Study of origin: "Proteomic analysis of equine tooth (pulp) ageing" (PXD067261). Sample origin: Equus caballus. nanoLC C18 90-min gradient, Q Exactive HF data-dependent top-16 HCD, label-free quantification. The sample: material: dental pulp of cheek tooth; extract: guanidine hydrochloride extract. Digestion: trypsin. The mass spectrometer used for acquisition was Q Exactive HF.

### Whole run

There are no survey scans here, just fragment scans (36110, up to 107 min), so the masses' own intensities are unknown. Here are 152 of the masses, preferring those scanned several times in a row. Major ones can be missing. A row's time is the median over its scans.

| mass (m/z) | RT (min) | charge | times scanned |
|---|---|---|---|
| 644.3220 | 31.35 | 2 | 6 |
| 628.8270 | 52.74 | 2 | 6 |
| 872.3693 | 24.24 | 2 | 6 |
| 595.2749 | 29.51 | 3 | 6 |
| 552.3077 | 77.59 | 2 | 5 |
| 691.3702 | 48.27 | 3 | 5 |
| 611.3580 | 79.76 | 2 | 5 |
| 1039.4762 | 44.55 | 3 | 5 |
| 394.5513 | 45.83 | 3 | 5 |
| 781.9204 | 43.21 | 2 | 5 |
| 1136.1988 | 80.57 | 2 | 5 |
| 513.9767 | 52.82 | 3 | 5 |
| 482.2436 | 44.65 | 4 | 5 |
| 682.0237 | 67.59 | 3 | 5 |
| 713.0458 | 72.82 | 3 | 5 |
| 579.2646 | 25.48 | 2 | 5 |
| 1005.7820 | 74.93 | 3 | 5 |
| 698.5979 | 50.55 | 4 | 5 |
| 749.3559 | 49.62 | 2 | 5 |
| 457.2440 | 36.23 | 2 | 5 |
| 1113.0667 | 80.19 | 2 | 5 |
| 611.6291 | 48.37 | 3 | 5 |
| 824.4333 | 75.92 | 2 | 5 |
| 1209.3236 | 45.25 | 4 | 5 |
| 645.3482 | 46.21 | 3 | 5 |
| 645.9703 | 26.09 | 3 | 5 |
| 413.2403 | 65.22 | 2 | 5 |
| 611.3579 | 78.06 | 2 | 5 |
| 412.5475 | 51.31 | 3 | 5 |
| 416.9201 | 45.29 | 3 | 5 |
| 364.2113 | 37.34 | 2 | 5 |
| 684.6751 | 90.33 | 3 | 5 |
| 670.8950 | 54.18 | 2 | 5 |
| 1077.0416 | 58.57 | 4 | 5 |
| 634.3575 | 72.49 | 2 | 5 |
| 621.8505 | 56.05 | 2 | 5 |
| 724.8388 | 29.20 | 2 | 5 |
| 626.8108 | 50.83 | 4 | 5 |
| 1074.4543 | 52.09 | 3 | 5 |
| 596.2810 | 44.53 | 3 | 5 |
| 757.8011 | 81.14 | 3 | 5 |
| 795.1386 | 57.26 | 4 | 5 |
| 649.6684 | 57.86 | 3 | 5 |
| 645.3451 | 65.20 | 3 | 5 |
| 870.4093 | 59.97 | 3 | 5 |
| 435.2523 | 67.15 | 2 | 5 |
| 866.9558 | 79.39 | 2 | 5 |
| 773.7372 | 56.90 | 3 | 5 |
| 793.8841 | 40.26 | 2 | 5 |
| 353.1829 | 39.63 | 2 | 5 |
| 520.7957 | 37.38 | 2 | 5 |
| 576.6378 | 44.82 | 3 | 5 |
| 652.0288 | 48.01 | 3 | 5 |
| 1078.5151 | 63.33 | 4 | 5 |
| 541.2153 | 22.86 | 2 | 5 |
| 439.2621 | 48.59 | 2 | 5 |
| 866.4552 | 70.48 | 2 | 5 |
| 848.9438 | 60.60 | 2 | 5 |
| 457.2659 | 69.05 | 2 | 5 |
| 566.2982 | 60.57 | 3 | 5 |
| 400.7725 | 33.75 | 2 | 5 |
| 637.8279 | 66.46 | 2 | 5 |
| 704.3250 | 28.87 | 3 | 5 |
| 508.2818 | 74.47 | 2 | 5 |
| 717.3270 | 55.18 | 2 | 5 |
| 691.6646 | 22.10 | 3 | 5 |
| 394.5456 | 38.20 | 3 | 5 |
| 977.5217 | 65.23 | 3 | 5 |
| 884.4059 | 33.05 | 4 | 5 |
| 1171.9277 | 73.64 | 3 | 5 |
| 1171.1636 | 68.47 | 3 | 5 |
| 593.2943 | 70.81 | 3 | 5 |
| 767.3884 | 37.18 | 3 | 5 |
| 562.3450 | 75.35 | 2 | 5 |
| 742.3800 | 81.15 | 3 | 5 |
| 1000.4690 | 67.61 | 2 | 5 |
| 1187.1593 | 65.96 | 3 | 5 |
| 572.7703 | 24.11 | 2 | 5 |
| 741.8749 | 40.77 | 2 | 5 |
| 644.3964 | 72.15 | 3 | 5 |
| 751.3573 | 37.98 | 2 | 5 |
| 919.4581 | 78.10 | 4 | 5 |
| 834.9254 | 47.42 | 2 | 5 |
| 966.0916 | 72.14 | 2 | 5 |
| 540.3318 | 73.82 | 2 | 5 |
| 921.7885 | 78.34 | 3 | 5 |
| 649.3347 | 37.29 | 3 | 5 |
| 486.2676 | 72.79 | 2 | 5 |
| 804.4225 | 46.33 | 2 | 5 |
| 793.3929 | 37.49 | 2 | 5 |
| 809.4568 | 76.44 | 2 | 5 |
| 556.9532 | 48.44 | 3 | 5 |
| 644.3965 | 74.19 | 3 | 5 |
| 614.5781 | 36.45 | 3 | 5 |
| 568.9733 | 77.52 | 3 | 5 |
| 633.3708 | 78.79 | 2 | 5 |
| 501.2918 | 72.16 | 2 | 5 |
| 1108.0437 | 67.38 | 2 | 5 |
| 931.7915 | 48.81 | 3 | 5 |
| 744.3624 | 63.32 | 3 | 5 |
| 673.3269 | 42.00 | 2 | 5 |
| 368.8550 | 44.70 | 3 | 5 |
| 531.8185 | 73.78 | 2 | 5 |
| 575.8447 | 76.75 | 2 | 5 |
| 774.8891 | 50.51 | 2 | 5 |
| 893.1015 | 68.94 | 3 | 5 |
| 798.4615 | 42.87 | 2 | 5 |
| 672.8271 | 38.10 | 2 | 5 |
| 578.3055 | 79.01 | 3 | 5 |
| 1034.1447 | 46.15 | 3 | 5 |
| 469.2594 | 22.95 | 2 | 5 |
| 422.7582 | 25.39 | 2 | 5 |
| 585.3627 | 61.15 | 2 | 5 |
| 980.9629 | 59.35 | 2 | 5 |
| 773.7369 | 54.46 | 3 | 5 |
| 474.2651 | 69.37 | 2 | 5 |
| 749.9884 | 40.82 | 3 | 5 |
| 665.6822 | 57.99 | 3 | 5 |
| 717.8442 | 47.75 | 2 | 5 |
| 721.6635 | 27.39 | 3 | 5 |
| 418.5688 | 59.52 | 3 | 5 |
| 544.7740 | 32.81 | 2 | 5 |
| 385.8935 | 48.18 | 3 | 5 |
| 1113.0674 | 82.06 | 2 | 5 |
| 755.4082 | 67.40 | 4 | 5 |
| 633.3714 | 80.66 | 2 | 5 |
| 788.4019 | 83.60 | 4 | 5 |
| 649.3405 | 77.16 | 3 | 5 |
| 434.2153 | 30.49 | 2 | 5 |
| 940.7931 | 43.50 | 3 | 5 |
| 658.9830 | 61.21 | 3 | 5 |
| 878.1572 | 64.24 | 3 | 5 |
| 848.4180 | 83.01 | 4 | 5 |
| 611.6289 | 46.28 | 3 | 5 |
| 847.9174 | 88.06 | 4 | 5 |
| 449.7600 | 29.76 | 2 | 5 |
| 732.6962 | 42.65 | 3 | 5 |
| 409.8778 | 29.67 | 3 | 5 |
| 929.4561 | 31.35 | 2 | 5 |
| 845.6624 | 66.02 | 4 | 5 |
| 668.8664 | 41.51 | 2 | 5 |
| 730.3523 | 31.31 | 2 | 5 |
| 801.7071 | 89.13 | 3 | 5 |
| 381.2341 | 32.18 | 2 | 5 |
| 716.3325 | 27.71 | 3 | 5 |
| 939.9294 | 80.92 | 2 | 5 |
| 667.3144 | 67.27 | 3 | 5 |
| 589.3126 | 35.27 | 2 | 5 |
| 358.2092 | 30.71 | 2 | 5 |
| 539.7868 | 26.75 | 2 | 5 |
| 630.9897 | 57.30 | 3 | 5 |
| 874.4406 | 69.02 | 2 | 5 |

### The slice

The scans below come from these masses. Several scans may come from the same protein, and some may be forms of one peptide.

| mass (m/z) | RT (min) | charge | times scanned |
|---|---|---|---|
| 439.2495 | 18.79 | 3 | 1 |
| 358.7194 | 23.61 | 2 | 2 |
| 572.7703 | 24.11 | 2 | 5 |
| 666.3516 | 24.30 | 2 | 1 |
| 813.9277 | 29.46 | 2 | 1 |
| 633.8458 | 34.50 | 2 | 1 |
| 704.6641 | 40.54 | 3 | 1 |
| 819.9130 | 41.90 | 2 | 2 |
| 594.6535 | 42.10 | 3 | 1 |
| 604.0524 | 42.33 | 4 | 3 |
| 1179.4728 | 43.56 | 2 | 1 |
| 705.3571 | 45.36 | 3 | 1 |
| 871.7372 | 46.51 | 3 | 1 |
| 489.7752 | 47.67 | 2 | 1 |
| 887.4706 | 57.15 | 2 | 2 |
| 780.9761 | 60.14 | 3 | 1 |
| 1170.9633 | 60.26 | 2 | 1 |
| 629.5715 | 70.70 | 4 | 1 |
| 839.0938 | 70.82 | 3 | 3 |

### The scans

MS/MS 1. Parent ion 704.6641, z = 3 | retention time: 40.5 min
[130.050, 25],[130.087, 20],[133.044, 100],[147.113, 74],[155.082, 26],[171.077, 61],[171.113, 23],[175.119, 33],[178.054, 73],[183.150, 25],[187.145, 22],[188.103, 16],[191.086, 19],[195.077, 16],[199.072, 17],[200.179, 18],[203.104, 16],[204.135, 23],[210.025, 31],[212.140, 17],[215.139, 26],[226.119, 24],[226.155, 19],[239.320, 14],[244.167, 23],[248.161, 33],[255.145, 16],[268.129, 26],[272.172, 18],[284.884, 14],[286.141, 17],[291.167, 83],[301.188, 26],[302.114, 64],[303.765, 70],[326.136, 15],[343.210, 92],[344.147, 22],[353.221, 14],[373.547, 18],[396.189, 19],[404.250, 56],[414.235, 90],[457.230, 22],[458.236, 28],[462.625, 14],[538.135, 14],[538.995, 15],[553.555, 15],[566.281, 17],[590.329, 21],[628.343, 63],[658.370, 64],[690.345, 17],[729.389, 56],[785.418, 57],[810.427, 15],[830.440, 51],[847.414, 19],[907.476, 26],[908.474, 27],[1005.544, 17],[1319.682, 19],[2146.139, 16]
Labelled peaks:
y1 175.12
y2 272.17
y3 343.21
y4 458.24
y6 628.34
y7 729.39
y8 830.44
y2-NH3 255.15
Rank 1: GDMSSNPSKETFTTGLDAPR isolated at M+1
Est. probability: 90%

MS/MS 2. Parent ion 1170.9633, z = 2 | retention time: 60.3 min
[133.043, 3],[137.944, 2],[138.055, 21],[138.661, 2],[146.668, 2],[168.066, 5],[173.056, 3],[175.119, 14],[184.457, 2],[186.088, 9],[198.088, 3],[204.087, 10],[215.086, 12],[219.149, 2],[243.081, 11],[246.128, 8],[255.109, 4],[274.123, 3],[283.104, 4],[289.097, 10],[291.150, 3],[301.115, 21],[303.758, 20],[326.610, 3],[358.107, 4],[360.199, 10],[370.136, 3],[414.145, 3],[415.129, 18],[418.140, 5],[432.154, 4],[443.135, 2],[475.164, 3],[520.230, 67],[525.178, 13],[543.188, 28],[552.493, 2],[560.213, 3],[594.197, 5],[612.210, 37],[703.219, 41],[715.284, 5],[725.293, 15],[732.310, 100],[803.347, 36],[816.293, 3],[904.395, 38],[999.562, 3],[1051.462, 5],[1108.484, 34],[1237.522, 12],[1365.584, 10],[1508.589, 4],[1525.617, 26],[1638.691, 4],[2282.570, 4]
Labelled peaks:
y1 175.12
y3 360.20
y4 520.23
y6 732.31
y7 803.35
y8 904.40
y9 1051.46
y10 1108.48
y11 1237.52
y12 1365.58
y13 1525.62
y14 1638.69
b2 243.08
b3 358.11
b4 415.13
b5 543.19
b6 703.22
y6-NH3 715.28
y13-NH3 1508.59
b5-H2O 525.18
a2 215.09
int DG 173.06
int GQ 186.09
int C[Carbamidomethyl]I-CO 246.13
int C[Carbamidomethyl]I 274.12
int QC[Carbamidomethyl] 289.10
int DGQ 301.12
int C[Carbamidomethyl]QE 418.14
int C[Carbamidomethyl]QEG 475.16
imm(C(cam)) 133.04
Rank 1: C[Pyro-carbamidomethyl]VDGQC[Carbamidomethyl]IC[Carbamidomethyl]QEGFTAPDC[Carbamidomethyl]GQR
Est. probability: 75%

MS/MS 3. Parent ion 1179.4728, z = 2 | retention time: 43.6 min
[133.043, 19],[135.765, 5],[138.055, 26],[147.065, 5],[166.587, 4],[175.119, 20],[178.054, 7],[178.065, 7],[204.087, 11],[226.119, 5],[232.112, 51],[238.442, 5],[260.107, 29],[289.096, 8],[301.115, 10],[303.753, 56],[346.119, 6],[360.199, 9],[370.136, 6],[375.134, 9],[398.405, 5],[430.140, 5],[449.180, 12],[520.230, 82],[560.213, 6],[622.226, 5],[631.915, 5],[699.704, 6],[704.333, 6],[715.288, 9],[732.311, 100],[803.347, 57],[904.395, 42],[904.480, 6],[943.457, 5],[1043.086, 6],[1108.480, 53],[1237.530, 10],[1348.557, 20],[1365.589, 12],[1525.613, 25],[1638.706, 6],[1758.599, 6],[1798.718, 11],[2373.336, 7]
Labelled peaks:
y1 175.12
y3 360.20
y4 520.23
y6 732.31
y7 803.35
y8 904.40
y10 1108.48
y11 1237.53
y12 1365.59
y13 1525.61
y14 1638.71
y15 1798.72
b2 260.11
b3 375.13
b5 560.21
y6-NH3 715.29
y12-NH3 1348.56
a1 133.04
a2 232.11
int QC[Carbamidomethyl] 289.10
int DGQ 301.12
int GQC[Carbamidomethyl] 346.12
int PDC[Carbamidomethyl]G 430.14
Rank 1: C[Carbamidomethyl]VDGQC[Carbamidomethyl]IC[Carbamidomethyl]QEGFTAPDC[Carbamidomethyl]GQR
Est. probability: 99%

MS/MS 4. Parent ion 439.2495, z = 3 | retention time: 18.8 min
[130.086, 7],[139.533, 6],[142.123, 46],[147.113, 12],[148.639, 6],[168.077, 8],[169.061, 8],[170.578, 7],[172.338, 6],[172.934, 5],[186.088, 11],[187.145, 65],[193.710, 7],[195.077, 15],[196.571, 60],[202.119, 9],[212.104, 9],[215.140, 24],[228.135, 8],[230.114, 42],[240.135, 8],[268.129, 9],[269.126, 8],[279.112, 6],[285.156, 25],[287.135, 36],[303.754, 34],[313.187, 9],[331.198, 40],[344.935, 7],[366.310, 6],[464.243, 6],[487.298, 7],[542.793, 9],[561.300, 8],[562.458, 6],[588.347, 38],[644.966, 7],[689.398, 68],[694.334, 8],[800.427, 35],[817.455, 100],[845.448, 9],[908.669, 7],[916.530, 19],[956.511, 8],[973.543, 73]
Labelled peaks:
y1 147.11
y3 331.20
y4 487.30
y5 588.35
y6 689.40
y7 817.46
y8 916.53
y9 973.54
b2 215.14
y1-NH3 130.09
y3-H2O 313.19
y7-NH3 800.43
y9-NH3 956.51
y10-NH3++ 542.79
a2 187.15
int QG 186.09
int TQ-CO 202.12
int TQ-H2O 212.10
int VQ 228.14
int TQ 230.11
int TQG-H2O 269.13
int QGV 285.16
int TQG 287.14
Rank 1: ITQGVQTTRPSK
Est. probability: 99%

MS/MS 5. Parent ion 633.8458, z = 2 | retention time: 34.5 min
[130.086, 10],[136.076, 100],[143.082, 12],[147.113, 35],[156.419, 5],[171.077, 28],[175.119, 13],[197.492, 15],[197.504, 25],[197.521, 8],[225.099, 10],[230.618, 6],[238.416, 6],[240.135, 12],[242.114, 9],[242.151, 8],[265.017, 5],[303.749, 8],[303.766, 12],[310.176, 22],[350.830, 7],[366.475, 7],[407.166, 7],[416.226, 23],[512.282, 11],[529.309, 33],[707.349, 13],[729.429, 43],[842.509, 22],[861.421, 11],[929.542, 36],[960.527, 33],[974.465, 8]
Labelled peaks:
y1 175.12
y5 529.31
y7 729.43
y8 842.51
y9 929.54
y5-NH3 512.28
b4-H2O 407.17
int PGS 242.11
Rank 1: EAHSLTVPGSLR
Est. probability: 90%

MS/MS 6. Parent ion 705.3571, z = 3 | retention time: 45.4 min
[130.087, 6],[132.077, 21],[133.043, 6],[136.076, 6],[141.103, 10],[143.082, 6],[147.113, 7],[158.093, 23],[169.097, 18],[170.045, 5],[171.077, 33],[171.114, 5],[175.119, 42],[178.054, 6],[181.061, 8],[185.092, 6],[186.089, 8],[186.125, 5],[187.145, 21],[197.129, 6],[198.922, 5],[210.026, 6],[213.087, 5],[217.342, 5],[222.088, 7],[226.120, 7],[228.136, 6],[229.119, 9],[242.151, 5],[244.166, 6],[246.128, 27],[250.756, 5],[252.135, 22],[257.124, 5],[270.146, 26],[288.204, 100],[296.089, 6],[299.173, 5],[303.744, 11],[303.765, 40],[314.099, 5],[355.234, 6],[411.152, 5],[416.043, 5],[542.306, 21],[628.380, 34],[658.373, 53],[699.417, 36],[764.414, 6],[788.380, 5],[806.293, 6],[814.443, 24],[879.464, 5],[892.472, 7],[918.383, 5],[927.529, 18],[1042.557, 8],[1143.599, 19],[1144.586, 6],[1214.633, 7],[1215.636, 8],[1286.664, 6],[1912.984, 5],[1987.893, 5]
Labelled peaks:
y1 175.12
y2 288.20
y5 628.38
y6 699.42
y7 814.44
y8 927.53
y9 1042.56
y10 1143.60
y11 1214.63
y1-NH3 158.09
b3-H2O 314.10
b4-H2O 411.15
int PAT-H2O 252.14
int NAA 257.12
int PAT 270.15
int INA 299.17
y11 13C 1215.64
Rank 1: ESDPATINAATDLDAPKDLR isolated at M+1
Est. probability: 90%

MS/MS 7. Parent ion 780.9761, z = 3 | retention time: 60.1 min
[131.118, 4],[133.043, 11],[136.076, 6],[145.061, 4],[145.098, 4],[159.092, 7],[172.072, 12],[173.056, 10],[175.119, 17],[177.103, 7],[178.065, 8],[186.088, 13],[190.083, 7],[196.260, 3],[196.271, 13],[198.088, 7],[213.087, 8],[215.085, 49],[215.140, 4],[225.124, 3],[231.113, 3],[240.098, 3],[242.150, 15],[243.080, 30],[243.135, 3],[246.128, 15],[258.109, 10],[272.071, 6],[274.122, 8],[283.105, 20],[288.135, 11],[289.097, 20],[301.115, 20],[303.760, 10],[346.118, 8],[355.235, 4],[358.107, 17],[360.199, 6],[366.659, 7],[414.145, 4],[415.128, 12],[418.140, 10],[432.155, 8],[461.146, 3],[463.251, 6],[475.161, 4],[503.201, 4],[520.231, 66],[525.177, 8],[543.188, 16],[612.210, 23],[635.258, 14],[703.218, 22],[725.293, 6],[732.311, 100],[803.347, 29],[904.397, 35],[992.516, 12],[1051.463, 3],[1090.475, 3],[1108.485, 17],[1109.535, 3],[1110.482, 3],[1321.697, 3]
Relative to scan 3, the neutral mass is about 17.02 Da lighter. Recurring here: scan 3's y1, y3, y4, y6, y7, y8 and y10. Moved by the same mass: that scan's b2 to 243.08, b3 to 358.11, b5 to 543.19.
Labelled peaks:
y1 175.12
y3 360.20
y4 520.23
y5 635.26
y6 732.31
y6++ 366.66
y7 803.35
y8 904.40
y9 1051.46
y10 1108.49
b2 243.08
b3 358.11
b4 415.13
b5 543.19
b6 703.22
y4-NH3 503.20
y10-H2O 1090.48
b5-H2O 525.18
a2 215.09
int DG-CO 145.06
int DG 173.06
int GQ 186.09
int PD 213.09
int QE-H2O 240.10
int C[Carbamidomethyl]I-CO 246.13
int QE 258.11
int C[Carbamidomethyl]I 274.12
int QC[Carbamidomethyl] 289.10
int DGQ 301.12
int GQC[Carbamidomethyl] 346.12
int C[Carbamidomethyl]QE 418.14
int DGQC[Carbamidomethyl] 461.15
int C[Carbamidomethyl]QEG 475.16
imm(C(cam)) 133.04
Rank 1: C[Pyro-carbamidomethyl]VDGQC[Carbamidomethyl]IC[Carbamidomethyl]QEGFTAPDC[Carbamidomethyl]GQR
Est. probability: 75%

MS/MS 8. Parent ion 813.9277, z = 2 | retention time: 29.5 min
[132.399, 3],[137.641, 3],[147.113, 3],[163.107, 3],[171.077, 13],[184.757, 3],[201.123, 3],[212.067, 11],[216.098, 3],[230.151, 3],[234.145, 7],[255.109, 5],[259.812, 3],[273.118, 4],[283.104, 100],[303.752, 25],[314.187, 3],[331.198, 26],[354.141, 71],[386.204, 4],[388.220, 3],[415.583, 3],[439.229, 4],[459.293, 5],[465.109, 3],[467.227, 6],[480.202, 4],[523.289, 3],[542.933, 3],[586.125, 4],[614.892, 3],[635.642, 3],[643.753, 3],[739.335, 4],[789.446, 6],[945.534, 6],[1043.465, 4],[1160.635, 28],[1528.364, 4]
Labelled peaks:
y1 147.11
y2 234.15
y3 331.20
y4 459.29
y7 789.45
y9 945.53
y11 1160.64
b3 212.07
b4 283.10
b5 354.14
b6 467.23
b9 739.34
a4 255.11
a6 439.23
int IS 201.12
int SQ 216.10
int TK 230.15
int SQG 273.12
int ISQG 386.20
Rank 1: GN[Ammonia-loss]GAAISQGVQTTKPSK
Est. probability: 70%

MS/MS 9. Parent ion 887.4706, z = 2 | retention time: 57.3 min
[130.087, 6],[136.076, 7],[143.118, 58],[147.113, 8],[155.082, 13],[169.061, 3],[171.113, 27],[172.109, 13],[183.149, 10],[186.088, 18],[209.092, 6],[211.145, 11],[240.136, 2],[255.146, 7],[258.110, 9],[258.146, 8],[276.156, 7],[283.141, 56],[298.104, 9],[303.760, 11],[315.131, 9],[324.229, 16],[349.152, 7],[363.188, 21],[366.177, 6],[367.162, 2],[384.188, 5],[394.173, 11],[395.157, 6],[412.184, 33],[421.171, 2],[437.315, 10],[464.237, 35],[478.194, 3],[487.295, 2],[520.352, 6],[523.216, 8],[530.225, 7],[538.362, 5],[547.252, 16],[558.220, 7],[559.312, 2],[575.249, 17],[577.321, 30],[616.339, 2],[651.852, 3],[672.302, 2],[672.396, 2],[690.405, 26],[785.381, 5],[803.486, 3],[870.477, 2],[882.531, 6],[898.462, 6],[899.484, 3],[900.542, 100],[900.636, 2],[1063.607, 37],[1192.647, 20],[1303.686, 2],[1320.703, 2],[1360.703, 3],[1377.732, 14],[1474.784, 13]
Labelled peaks:
y1 147.11
y2 276.16
y3 363.19
y4 464.24
y5 577.32
y6 690.41
y7 803.49
y8 900.54
y9 1063.61
y10 1192.65
y11 1320.70
y12 1377.73
y13 1474.78
b2 171.11
y1-NH3 130.09
y2-H2O 258.15
y5-H2O 559.31
y6-H2O 672.40
y8-H2O 882.53
y11-NH3 1303.69
y11-H2O++ 651.85
y12-NH3 1360.70
a2 143.12
int PG 155.08
int PI-CO 183.15
int GQ 186.09
int PI 211.15
int QE 258.11
int PGQ 283.14
int GQE 315.13
int PIL 324.23
int EPGQ 412.18
int QEY 421.17
int PILL 437.32
int GQEY 478.19
int YPIL 487.30
int PILLT 538.36
int PGQEY 575.25
int PGQEYP 672.30
imm(Y) 136.08
Rank 1: GLEPGQEYPILLTSEK
Est. probability: 99%

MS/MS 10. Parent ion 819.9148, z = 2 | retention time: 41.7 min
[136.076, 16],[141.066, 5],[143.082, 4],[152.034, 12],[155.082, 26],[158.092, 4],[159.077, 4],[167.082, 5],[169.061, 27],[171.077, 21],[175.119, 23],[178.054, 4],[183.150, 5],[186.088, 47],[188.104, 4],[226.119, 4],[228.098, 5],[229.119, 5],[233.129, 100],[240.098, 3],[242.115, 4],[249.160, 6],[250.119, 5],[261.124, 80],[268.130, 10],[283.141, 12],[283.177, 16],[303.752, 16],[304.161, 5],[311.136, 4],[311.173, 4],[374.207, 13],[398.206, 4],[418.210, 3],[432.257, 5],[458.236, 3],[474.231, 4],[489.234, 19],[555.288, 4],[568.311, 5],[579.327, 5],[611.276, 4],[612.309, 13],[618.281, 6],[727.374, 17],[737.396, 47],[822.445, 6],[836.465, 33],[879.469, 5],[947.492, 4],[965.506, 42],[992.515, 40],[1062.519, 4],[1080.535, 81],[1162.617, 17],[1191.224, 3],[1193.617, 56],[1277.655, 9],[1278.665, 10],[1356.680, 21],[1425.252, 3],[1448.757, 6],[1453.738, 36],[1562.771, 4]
Labelled peaks:
y1 175.12
y2 304.16
y3 432.26
y4 579.33
y6 737.40
y7 836.47
y8 965.51
y9 1080.54
y10 1193.62
y11 1356.68
y12 1453.74
y12++ 727.37
b2 186.09
b3 283.14
y8-H2O 947.49
y9-H2O 1062.52
b2-NH3 169.06
a2 158.09
int GT-H2O 141.07
int GT 159.08
int QP 226.12
int ID 229.12
int PY-CO 233.13
int PY 261.12
int PYI 374.21
int PYID 489.23
int PYIDE 618.28
imm(Y) 136.08
Rank 1: GQPYIDEVGTFKER
Est. probability: 99%

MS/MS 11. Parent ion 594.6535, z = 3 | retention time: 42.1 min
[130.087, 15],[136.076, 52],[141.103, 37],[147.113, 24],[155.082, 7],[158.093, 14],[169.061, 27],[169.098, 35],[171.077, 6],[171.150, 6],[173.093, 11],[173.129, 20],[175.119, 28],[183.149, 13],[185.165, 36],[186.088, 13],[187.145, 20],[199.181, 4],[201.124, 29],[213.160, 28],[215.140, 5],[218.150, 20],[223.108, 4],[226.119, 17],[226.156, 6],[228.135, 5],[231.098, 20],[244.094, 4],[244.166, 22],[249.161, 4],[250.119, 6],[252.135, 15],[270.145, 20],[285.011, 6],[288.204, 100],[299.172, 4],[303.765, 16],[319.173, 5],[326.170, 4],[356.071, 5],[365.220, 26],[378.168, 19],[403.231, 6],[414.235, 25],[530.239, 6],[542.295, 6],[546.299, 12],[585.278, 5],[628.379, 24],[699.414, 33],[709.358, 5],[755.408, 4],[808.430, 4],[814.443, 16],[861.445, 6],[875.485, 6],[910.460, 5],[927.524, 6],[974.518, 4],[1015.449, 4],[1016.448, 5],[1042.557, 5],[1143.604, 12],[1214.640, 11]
Labelled peaks:
y1 175.12
y2 288.20
y3 403.23
y5 628.38
y6 699.41
y7 814.44
y8 927.52
y9 1042.56
y10 1143.60
y11 1214.64
b2 169.10
b3 270.15
y1-NH3 158.09
b3-H2O 252.14
b4-H2O 365.22
a2 141.10
int AT-H2O 155.08
int AT 173.09
int NA 186.09
int TI-CO 187.15
int TI 215.14
int PK 226.16
int IN 228.14
int INA 299.17
Rank 1: PATINAATDLDAPKDLR
Est. probability: 99%

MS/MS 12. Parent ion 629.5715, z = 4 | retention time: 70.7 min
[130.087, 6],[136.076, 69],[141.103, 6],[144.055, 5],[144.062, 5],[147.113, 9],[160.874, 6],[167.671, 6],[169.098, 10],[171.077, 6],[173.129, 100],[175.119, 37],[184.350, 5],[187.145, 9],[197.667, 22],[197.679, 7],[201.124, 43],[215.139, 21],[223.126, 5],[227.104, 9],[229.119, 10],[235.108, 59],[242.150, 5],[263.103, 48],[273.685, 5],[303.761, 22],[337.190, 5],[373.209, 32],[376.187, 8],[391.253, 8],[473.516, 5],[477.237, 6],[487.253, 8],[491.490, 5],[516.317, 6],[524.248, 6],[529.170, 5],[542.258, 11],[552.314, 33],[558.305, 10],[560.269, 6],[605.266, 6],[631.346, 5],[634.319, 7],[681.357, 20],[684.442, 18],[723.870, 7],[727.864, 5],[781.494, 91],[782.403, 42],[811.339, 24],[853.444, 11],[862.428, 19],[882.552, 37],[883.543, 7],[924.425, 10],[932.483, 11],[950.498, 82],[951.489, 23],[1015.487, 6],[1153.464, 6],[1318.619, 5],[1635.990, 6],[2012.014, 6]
Labelled peaks:
y1 175.12
y4 552.31
y5 681.36
y6 782.40
y7 853.44
y8 950.50
b2 201.12
b6 560.27
y8-H2O 932.48
b6-H2O 542.26
a2 173.13
int PA-CO 141.10
int PA 169.10
int LT-CO 187.15
int LT 215.14
int EP 227.10
int VE 229.12
int YA 235.11
int EYAL 477.24
imm(Y) 136.08
Rank 1: TVSGNTVEYALTSLEPATEYTLR
Est. probability: 90%
Probable second peptide in the scan: EHLQDMGLVDLFNPEK (3+, m/z 628.98): y1 147.11, y3 373.21, y4 487.25, y5 634.32, b7 811.34, y7 862.43, b8 924.43

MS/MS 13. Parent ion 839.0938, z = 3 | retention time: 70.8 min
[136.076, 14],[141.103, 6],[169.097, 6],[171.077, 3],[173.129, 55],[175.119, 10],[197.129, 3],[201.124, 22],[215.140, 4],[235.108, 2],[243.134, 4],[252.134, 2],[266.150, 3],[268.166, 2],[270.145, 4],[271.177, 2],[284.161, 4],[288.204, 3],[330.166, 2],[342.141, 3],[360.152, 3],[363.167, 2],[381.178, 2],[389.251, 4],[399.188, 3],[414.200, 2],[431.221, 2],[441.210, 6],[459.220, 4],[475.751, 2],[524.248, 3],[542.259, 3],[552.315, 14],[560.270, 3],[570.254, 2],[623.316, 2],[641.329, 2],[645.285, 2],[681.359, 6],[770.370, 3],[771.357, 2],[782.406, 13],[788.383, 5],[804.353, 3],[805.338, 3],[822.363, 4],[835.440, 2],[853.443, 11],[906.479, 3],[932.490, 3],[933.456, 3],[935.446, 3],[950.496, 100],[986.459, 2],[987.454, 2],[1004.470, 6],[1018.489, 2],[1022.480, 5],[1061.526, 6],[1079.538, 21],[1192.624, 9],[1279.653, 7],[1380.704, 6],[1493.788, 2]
Same neutral mass as scan 12, in a different charge state and at about the same time. Shared peaks include that scan's b2, b6, y1, y4, y5, y6, y7 and y8.
Labelled peaks:
y1 175.12
y2 288.20
y3 389.25
y4 552.32
y5 681.36
y6 782.41
y7 853.44
y8 950.50
y8++ 475.75
y9 1079.54
y10 1192.62
y11 1279.65
y12 1380.70
y13 1493.79
b2 201.12
b5 459.22
b6 560.27
b8 788.38
b10 1022.48
y2-NH3 271.18
y7-H2O 835.44
y8-H2O 932.49
y9-H2O 1061.53
b3-H2O 270.15
b5-H2O 441.21
b6-H2O 542.26
b7-H2O 641.33
b8-H2O 770.37
b8-NH3 771.36
b10-H2O 1004.47
a2 173.13
int PA-CO 141.10
int PA 169.10
int LT-H2O 197.13
int LT 215.14
int YA 235.11
int LE 243.13
int TVE 330.17
int SGNT 360.15
int EPAT 399.19
imm(Y) 136.08
Rank 1: TVSGNTVEYALTSLEPATEYTLR
Est. probability: 99%

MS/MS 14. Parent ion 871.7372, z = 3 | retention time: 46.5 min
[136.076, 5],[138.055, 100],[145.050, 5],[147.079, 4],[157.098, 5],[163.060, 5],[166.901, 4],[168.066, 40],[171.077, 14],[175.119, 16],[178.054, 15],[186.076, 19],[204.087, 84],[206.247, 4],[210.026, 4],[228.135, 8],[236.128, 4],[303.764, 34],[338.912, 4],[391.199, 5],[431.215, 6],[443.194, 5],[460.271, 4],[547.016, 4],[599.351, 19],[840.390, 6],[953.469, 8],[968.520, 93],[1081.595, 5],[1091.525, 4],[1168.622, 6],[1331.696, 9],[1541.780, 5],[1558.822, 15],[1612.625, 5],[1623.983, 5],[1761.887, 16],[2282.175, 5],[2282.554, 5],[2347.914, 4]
Labelled peaks:
y1 175.12
y5 599.35
y9 968.52
y10 1081.60
y11 1168.62
y12 1331.70
b2 228.14
b3 391.20
HexNAc fragment 138.06
HexNAc-2H2O 168.07
HexNAc-H2O 186.08
HexNAc 204.09
Y0 1558.82
Y1 1761.89
imm(Y) 136.08
Rank 1: LN[Glycan:HexNAc2Hex4]YSLPSGQPVEVR
Est. probability: 90%

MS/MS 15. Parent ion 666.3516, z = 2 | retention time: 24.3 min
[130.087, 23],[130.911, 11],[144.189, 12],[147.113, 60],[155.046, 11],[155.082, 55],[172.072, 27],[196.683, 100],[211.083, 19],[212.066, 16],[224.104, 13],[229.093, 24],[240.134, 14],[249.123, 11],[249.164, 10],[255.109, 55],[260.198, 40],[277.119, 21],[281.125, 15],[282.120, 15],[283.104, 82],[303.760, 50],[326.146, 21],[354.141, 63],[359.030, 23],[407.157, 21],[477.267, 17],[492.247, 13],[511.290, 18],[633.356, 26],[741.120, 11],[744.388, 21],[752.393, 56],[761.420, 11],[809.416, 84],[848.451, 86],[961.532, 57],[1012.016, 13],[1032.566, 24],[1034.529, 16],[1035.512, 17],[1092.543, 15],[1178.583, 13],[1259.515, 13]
Labelled peaks:
y1 147.11
y4 477.27
y6 633.36
y7 761.42
y8 848.45
y9 961.53
y10 1032.57
b2 172.07
b3 229.09
y1-NH3 130.09
y7-NH3 744.39
b2-NH3 155.05
b3-H2O 211.08
b3-NH3 212.07
b4-H2O 282.12
b4-NH3 283.10
b5-NH3 354.14
Rank 1: GNGAAISQGVQTTK
Est. probability: 98%

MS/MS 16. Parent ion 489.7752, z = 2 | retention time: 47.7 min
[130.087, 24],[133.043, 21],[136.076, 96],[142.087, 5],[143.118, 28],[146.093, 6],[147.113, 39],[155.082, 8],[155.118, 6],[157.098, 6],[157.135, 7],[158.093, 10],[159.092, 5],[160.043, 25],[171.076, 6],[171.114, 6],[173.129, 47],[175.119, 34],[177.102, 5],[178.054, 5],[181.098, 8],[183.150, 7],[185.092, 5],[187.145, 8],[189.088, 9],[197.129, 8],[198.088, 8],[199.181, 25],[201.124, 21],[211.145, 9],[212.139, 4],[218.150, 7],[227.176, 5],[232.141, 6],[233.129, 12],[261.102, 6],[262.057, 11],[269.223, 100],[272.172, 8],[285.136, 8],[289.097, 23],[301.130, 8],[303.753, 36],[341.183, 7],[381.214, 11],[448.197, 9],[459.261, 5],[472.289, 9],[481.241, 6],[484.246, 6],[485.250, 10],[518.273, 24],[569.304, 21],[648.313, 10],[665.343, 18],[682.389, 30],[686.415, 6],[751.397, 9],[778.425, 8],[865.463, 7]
Labelled peaks:
y1 147.11
y2 218.15
y3 381.21
y4 518.27
y5 665.34
y6 778.43
y7 865.46
b2 201.12
y1-NH3 130.09
y5-NH3 648.31
a2 173.13
int FHY 448.20
int SIFH 485.25
imm(Y) 136.08
Rank 1: ISIFHYAK
Est. probability: 99%

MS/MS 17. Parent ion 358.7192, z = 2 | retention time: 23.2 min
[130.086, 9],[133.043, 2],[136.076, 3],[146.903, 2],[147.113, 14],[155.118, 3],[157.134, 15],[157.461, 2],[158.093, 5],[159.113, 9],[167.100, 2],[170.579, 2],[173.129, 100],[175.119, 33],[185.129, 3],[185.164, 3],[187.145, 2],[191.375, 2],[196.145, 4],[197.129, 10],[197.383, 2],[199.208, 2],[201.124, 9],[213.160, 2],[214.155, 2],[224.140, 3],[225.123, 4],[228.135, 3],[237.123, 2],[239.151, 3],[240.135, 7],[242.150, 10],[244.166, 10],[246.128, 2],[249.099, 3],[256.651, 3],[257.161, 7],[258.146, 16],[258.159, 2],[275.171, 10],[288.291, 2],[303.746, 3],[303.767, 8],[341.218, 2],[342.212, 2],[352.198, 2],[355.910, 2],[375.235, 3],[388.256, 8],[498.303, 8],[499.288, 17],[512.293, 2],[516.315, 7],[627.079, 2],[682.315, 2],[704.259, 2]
Labelled peaks:
y1 147.11
y2 275.17
y3 388.26
y5 516.32
b2 201.12
b3 258.15
y1-NH3 130.09
y2-H2O 257.16
y5-NH3 499.29
b3-H2O 240.14
a2 173.13
int AL-CO 157.13
int AL 185.13
int LQ-CO 214.16
int LQ 242.15
Rank 1: LSGALQK
Est. probability: 45%
Alternatives: ISGALQK (45%)
These differ only by I and L, which have the same mass.

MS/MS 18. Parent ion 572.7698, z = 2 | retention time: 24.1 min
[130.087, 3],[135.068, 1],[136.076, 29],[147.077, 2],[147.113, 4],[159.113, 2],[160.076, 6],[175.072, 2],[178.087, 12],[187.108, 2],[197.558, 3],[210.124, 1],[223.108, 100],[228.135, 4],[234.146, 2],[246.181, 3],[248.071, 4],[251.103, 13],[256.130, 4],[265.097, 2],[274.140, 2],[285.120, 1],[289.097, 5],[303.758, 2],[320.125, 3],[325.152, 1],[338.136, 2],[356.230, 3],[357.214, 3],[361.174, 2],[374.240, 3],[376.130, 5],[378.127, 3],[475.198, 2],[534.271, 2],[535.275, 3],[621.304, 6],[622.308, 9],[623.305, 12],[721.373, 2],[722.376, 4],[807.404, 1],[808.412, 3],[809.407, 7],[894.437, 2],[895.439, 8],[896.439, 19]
Labelled peaks:
y1 147.11
y2 246.18
y3 374.24
y4 534.27
y5 621.30
y7 807.40
y8 894.44
b2 251.10
b3 338.14
y1-NH3 130.09
y3-H2O 356.23
y3-NH3 357.21
b3-H2O 320.13
a2 223.11
int SS-CO 147.08
int SV-CO 159.11
int SS 175.07
int SV 187.11
int QV 228.14
int SC[Carbamidomethyl] 248.07
int SSV-H2O 256.13
int SSV 274.14
int C[Carbamidomethyl]Q 289.10
int SSVS 361.17
int SC[Carbamidomethyl]Q 376.13
int VSC[Carbamidomethyl]Q 475.20
imm(Y) 136.08
Rank 1: SYSSVSC[Carbamidomethyl]QVK
Est. probability: 99%

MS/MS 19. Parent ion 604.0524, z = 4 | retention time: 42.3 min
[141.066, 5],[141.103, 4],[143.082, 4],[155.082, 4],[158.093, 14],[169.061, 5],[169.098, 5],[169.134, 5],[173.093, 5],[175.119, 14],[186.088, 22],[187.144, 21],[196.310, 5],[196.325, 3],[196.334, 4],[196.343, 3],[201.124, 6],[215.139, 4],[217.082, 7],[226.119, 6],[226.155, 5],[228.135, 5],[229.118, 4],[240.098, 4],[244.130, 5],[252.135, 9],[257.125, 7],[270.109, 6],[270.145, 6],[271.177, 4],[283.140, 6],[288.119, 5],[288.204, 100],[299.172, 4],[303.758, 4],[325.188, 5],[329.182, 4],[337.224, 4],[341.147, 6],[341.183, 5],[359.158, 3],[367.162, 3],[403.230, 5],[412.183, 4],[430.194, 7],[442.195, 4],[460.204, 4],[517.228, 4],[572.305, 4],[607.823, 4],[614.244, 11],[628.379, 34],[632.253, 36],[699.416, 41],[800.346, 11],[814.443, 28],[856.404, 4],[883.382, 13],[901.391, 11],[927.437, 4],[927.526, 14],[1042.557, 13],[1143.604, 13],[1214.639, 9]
Relative to scan 11, the neutral mass is about 631.24 Da heavier. Recurring here: scan 11's y3, y5, y6, y7, y8, y9, y10 and y11. Moved by the same mass: scan 11's b2 to 800.35 (b8 here), b3 to 901.39 (b9 here).
Labelled peaks:
y1 175.12
y2 288.20
y3 403.23
y5 628.38
y6 699.42
y7 814.44
y8 927.53
y9 1042.56
y10 1143.60
y10++ 572.31
y11 1214.64
y11++ 607.82
b4 430.19
b5 517.23
b6 632.25
b8 800.35
b9 901.39
y1-NH3 158.09
y2-NH3 271.18
b3-H2O 283.14
b4-H2O 412.18
b6-H2O 614.24
b9-H2O 883.38
b9-H2O++ 442.20
int PA-CO 141.10
int AA 143.08
int AT-H2O 155.08
int PA 169.10
int AT 173.09
int NA 186.09
int TI-CO 187.14
int DL-CO 201.12
int TI 215.14
int ES 217.08
int PK 226.16
int IN 228.14
int DL 229.12
int DK 244.13
int PAT-H2O 252.14
int NAA 257.13
int ATD-H2O 270.11
int PAT 270.15
int ATD 288.12
int INA 299.17
int TIN 329.18
int PKD 341.18
int AATD 359.16
int DKES 460.20
Rank 1: GDKESDPATINAATDLDAPKDLR
Est. probability: 99%

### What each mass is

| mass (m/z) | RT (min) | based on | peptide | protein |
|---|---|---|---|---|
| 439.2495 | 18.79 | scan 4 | ITQGVQTTRPSK | a variant or close relative of IGL |
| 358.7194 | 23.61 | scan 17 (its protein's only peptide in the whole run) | LSGALQK (I or L uncertain) | BPIFB4 (rests on one peptide) |
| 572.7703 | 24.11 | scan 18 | SYSSVSC[Carbamidomethyl]QVK | a variant or close relative of IGL |
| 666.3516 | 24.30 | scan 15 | GNGAAISQGVQTTK | a variant or close relative of IGL |
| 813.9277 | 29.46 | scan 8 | GN[Ammonia-loss]GAAISQGVQTTKPSK (uncertain) | a variant or close relative of IGL, if the peptide is right |
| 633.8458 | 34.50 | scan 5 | EAHSLTVPGSLR | TNC |
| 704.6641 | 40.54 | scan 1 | GDMSSNPSKETFTTGLDAPR isolated at M+1 | TNC |
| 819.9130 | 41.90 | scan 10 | GQPYIDEVGTFKER | MPZ |
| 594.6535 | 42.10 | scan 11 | PATINAATDLDAPKDLR | TNC |
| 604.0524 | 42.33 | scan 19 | GDKESDPATINAATDLDAPKDLR | TNC |
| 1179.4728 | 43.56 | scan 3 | C[Carbamidomethyl]VDGQC[Carbamidomethyl]IC[Carbamidomethyl]QEGFTAPDC[Carbamidomethyl]GQR | TNC |
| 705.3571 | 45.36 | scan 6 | ESDPATINAATDLDAPKDLR isolated at M+1 | TNC |
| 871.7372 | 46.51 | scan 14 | LN[Glycan:HexNAc2Hex4]YSLPSGQPVEVR | TNC |
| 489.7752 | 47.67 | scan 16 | ISIFHYAK | MPZ |
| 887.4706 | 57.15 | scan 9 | GLEPGQEYPILLTSEK | TNC |
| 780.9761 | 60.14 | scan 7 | C[Pyro-carbamidomethyl]VDGQC[Carbamidomethyl]IC[Carbamidomethyl]QEGFTAPDC[Carbamidomethyl]GQR (uncertain) | TNC, if the peptide is right |
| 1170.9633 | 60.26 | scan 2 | C[Pyro-carbamidomethyl]VDGQC[Carbamidomethyl]IC[Carbamidomethyl]QEGFTAPDC[Carbamidomethyl]GQR (uncertain) | TNC, if the peptide is right |
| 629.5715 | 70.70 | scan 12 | TVSGNTVEYALTSLEPATEYTLR | TNC |
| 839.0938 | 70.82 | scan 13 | TVSGNTVEYALTSLEPATEYTLR | TNC |

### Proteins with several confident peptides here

- Scans 1, 3, 5, 6, 9, 11, 12, 13, 14 and 19: 9 peptides of Tenascin (TNC, A0A3Q2HD92). These scans cover residues 573-592, 878-897, 970-992, 1017-1030, 1042-1057, 1298-1309 and 2027-2049 of its 2384 residues. Scans 2 and 7 may belong here too.
- Scans 4, 15 and 18: 3 peptides of Immmunoglobulin lambda light chain variable region (IGL, A0A0A1E6L5) or of its close relatives. Scan 8 may belong here too.
- Scans 10 and 16: 2 peptides of Myelin protein P0 (MPZ, Q6WEB5). These scans cover residues 77-98 of its 248 residues.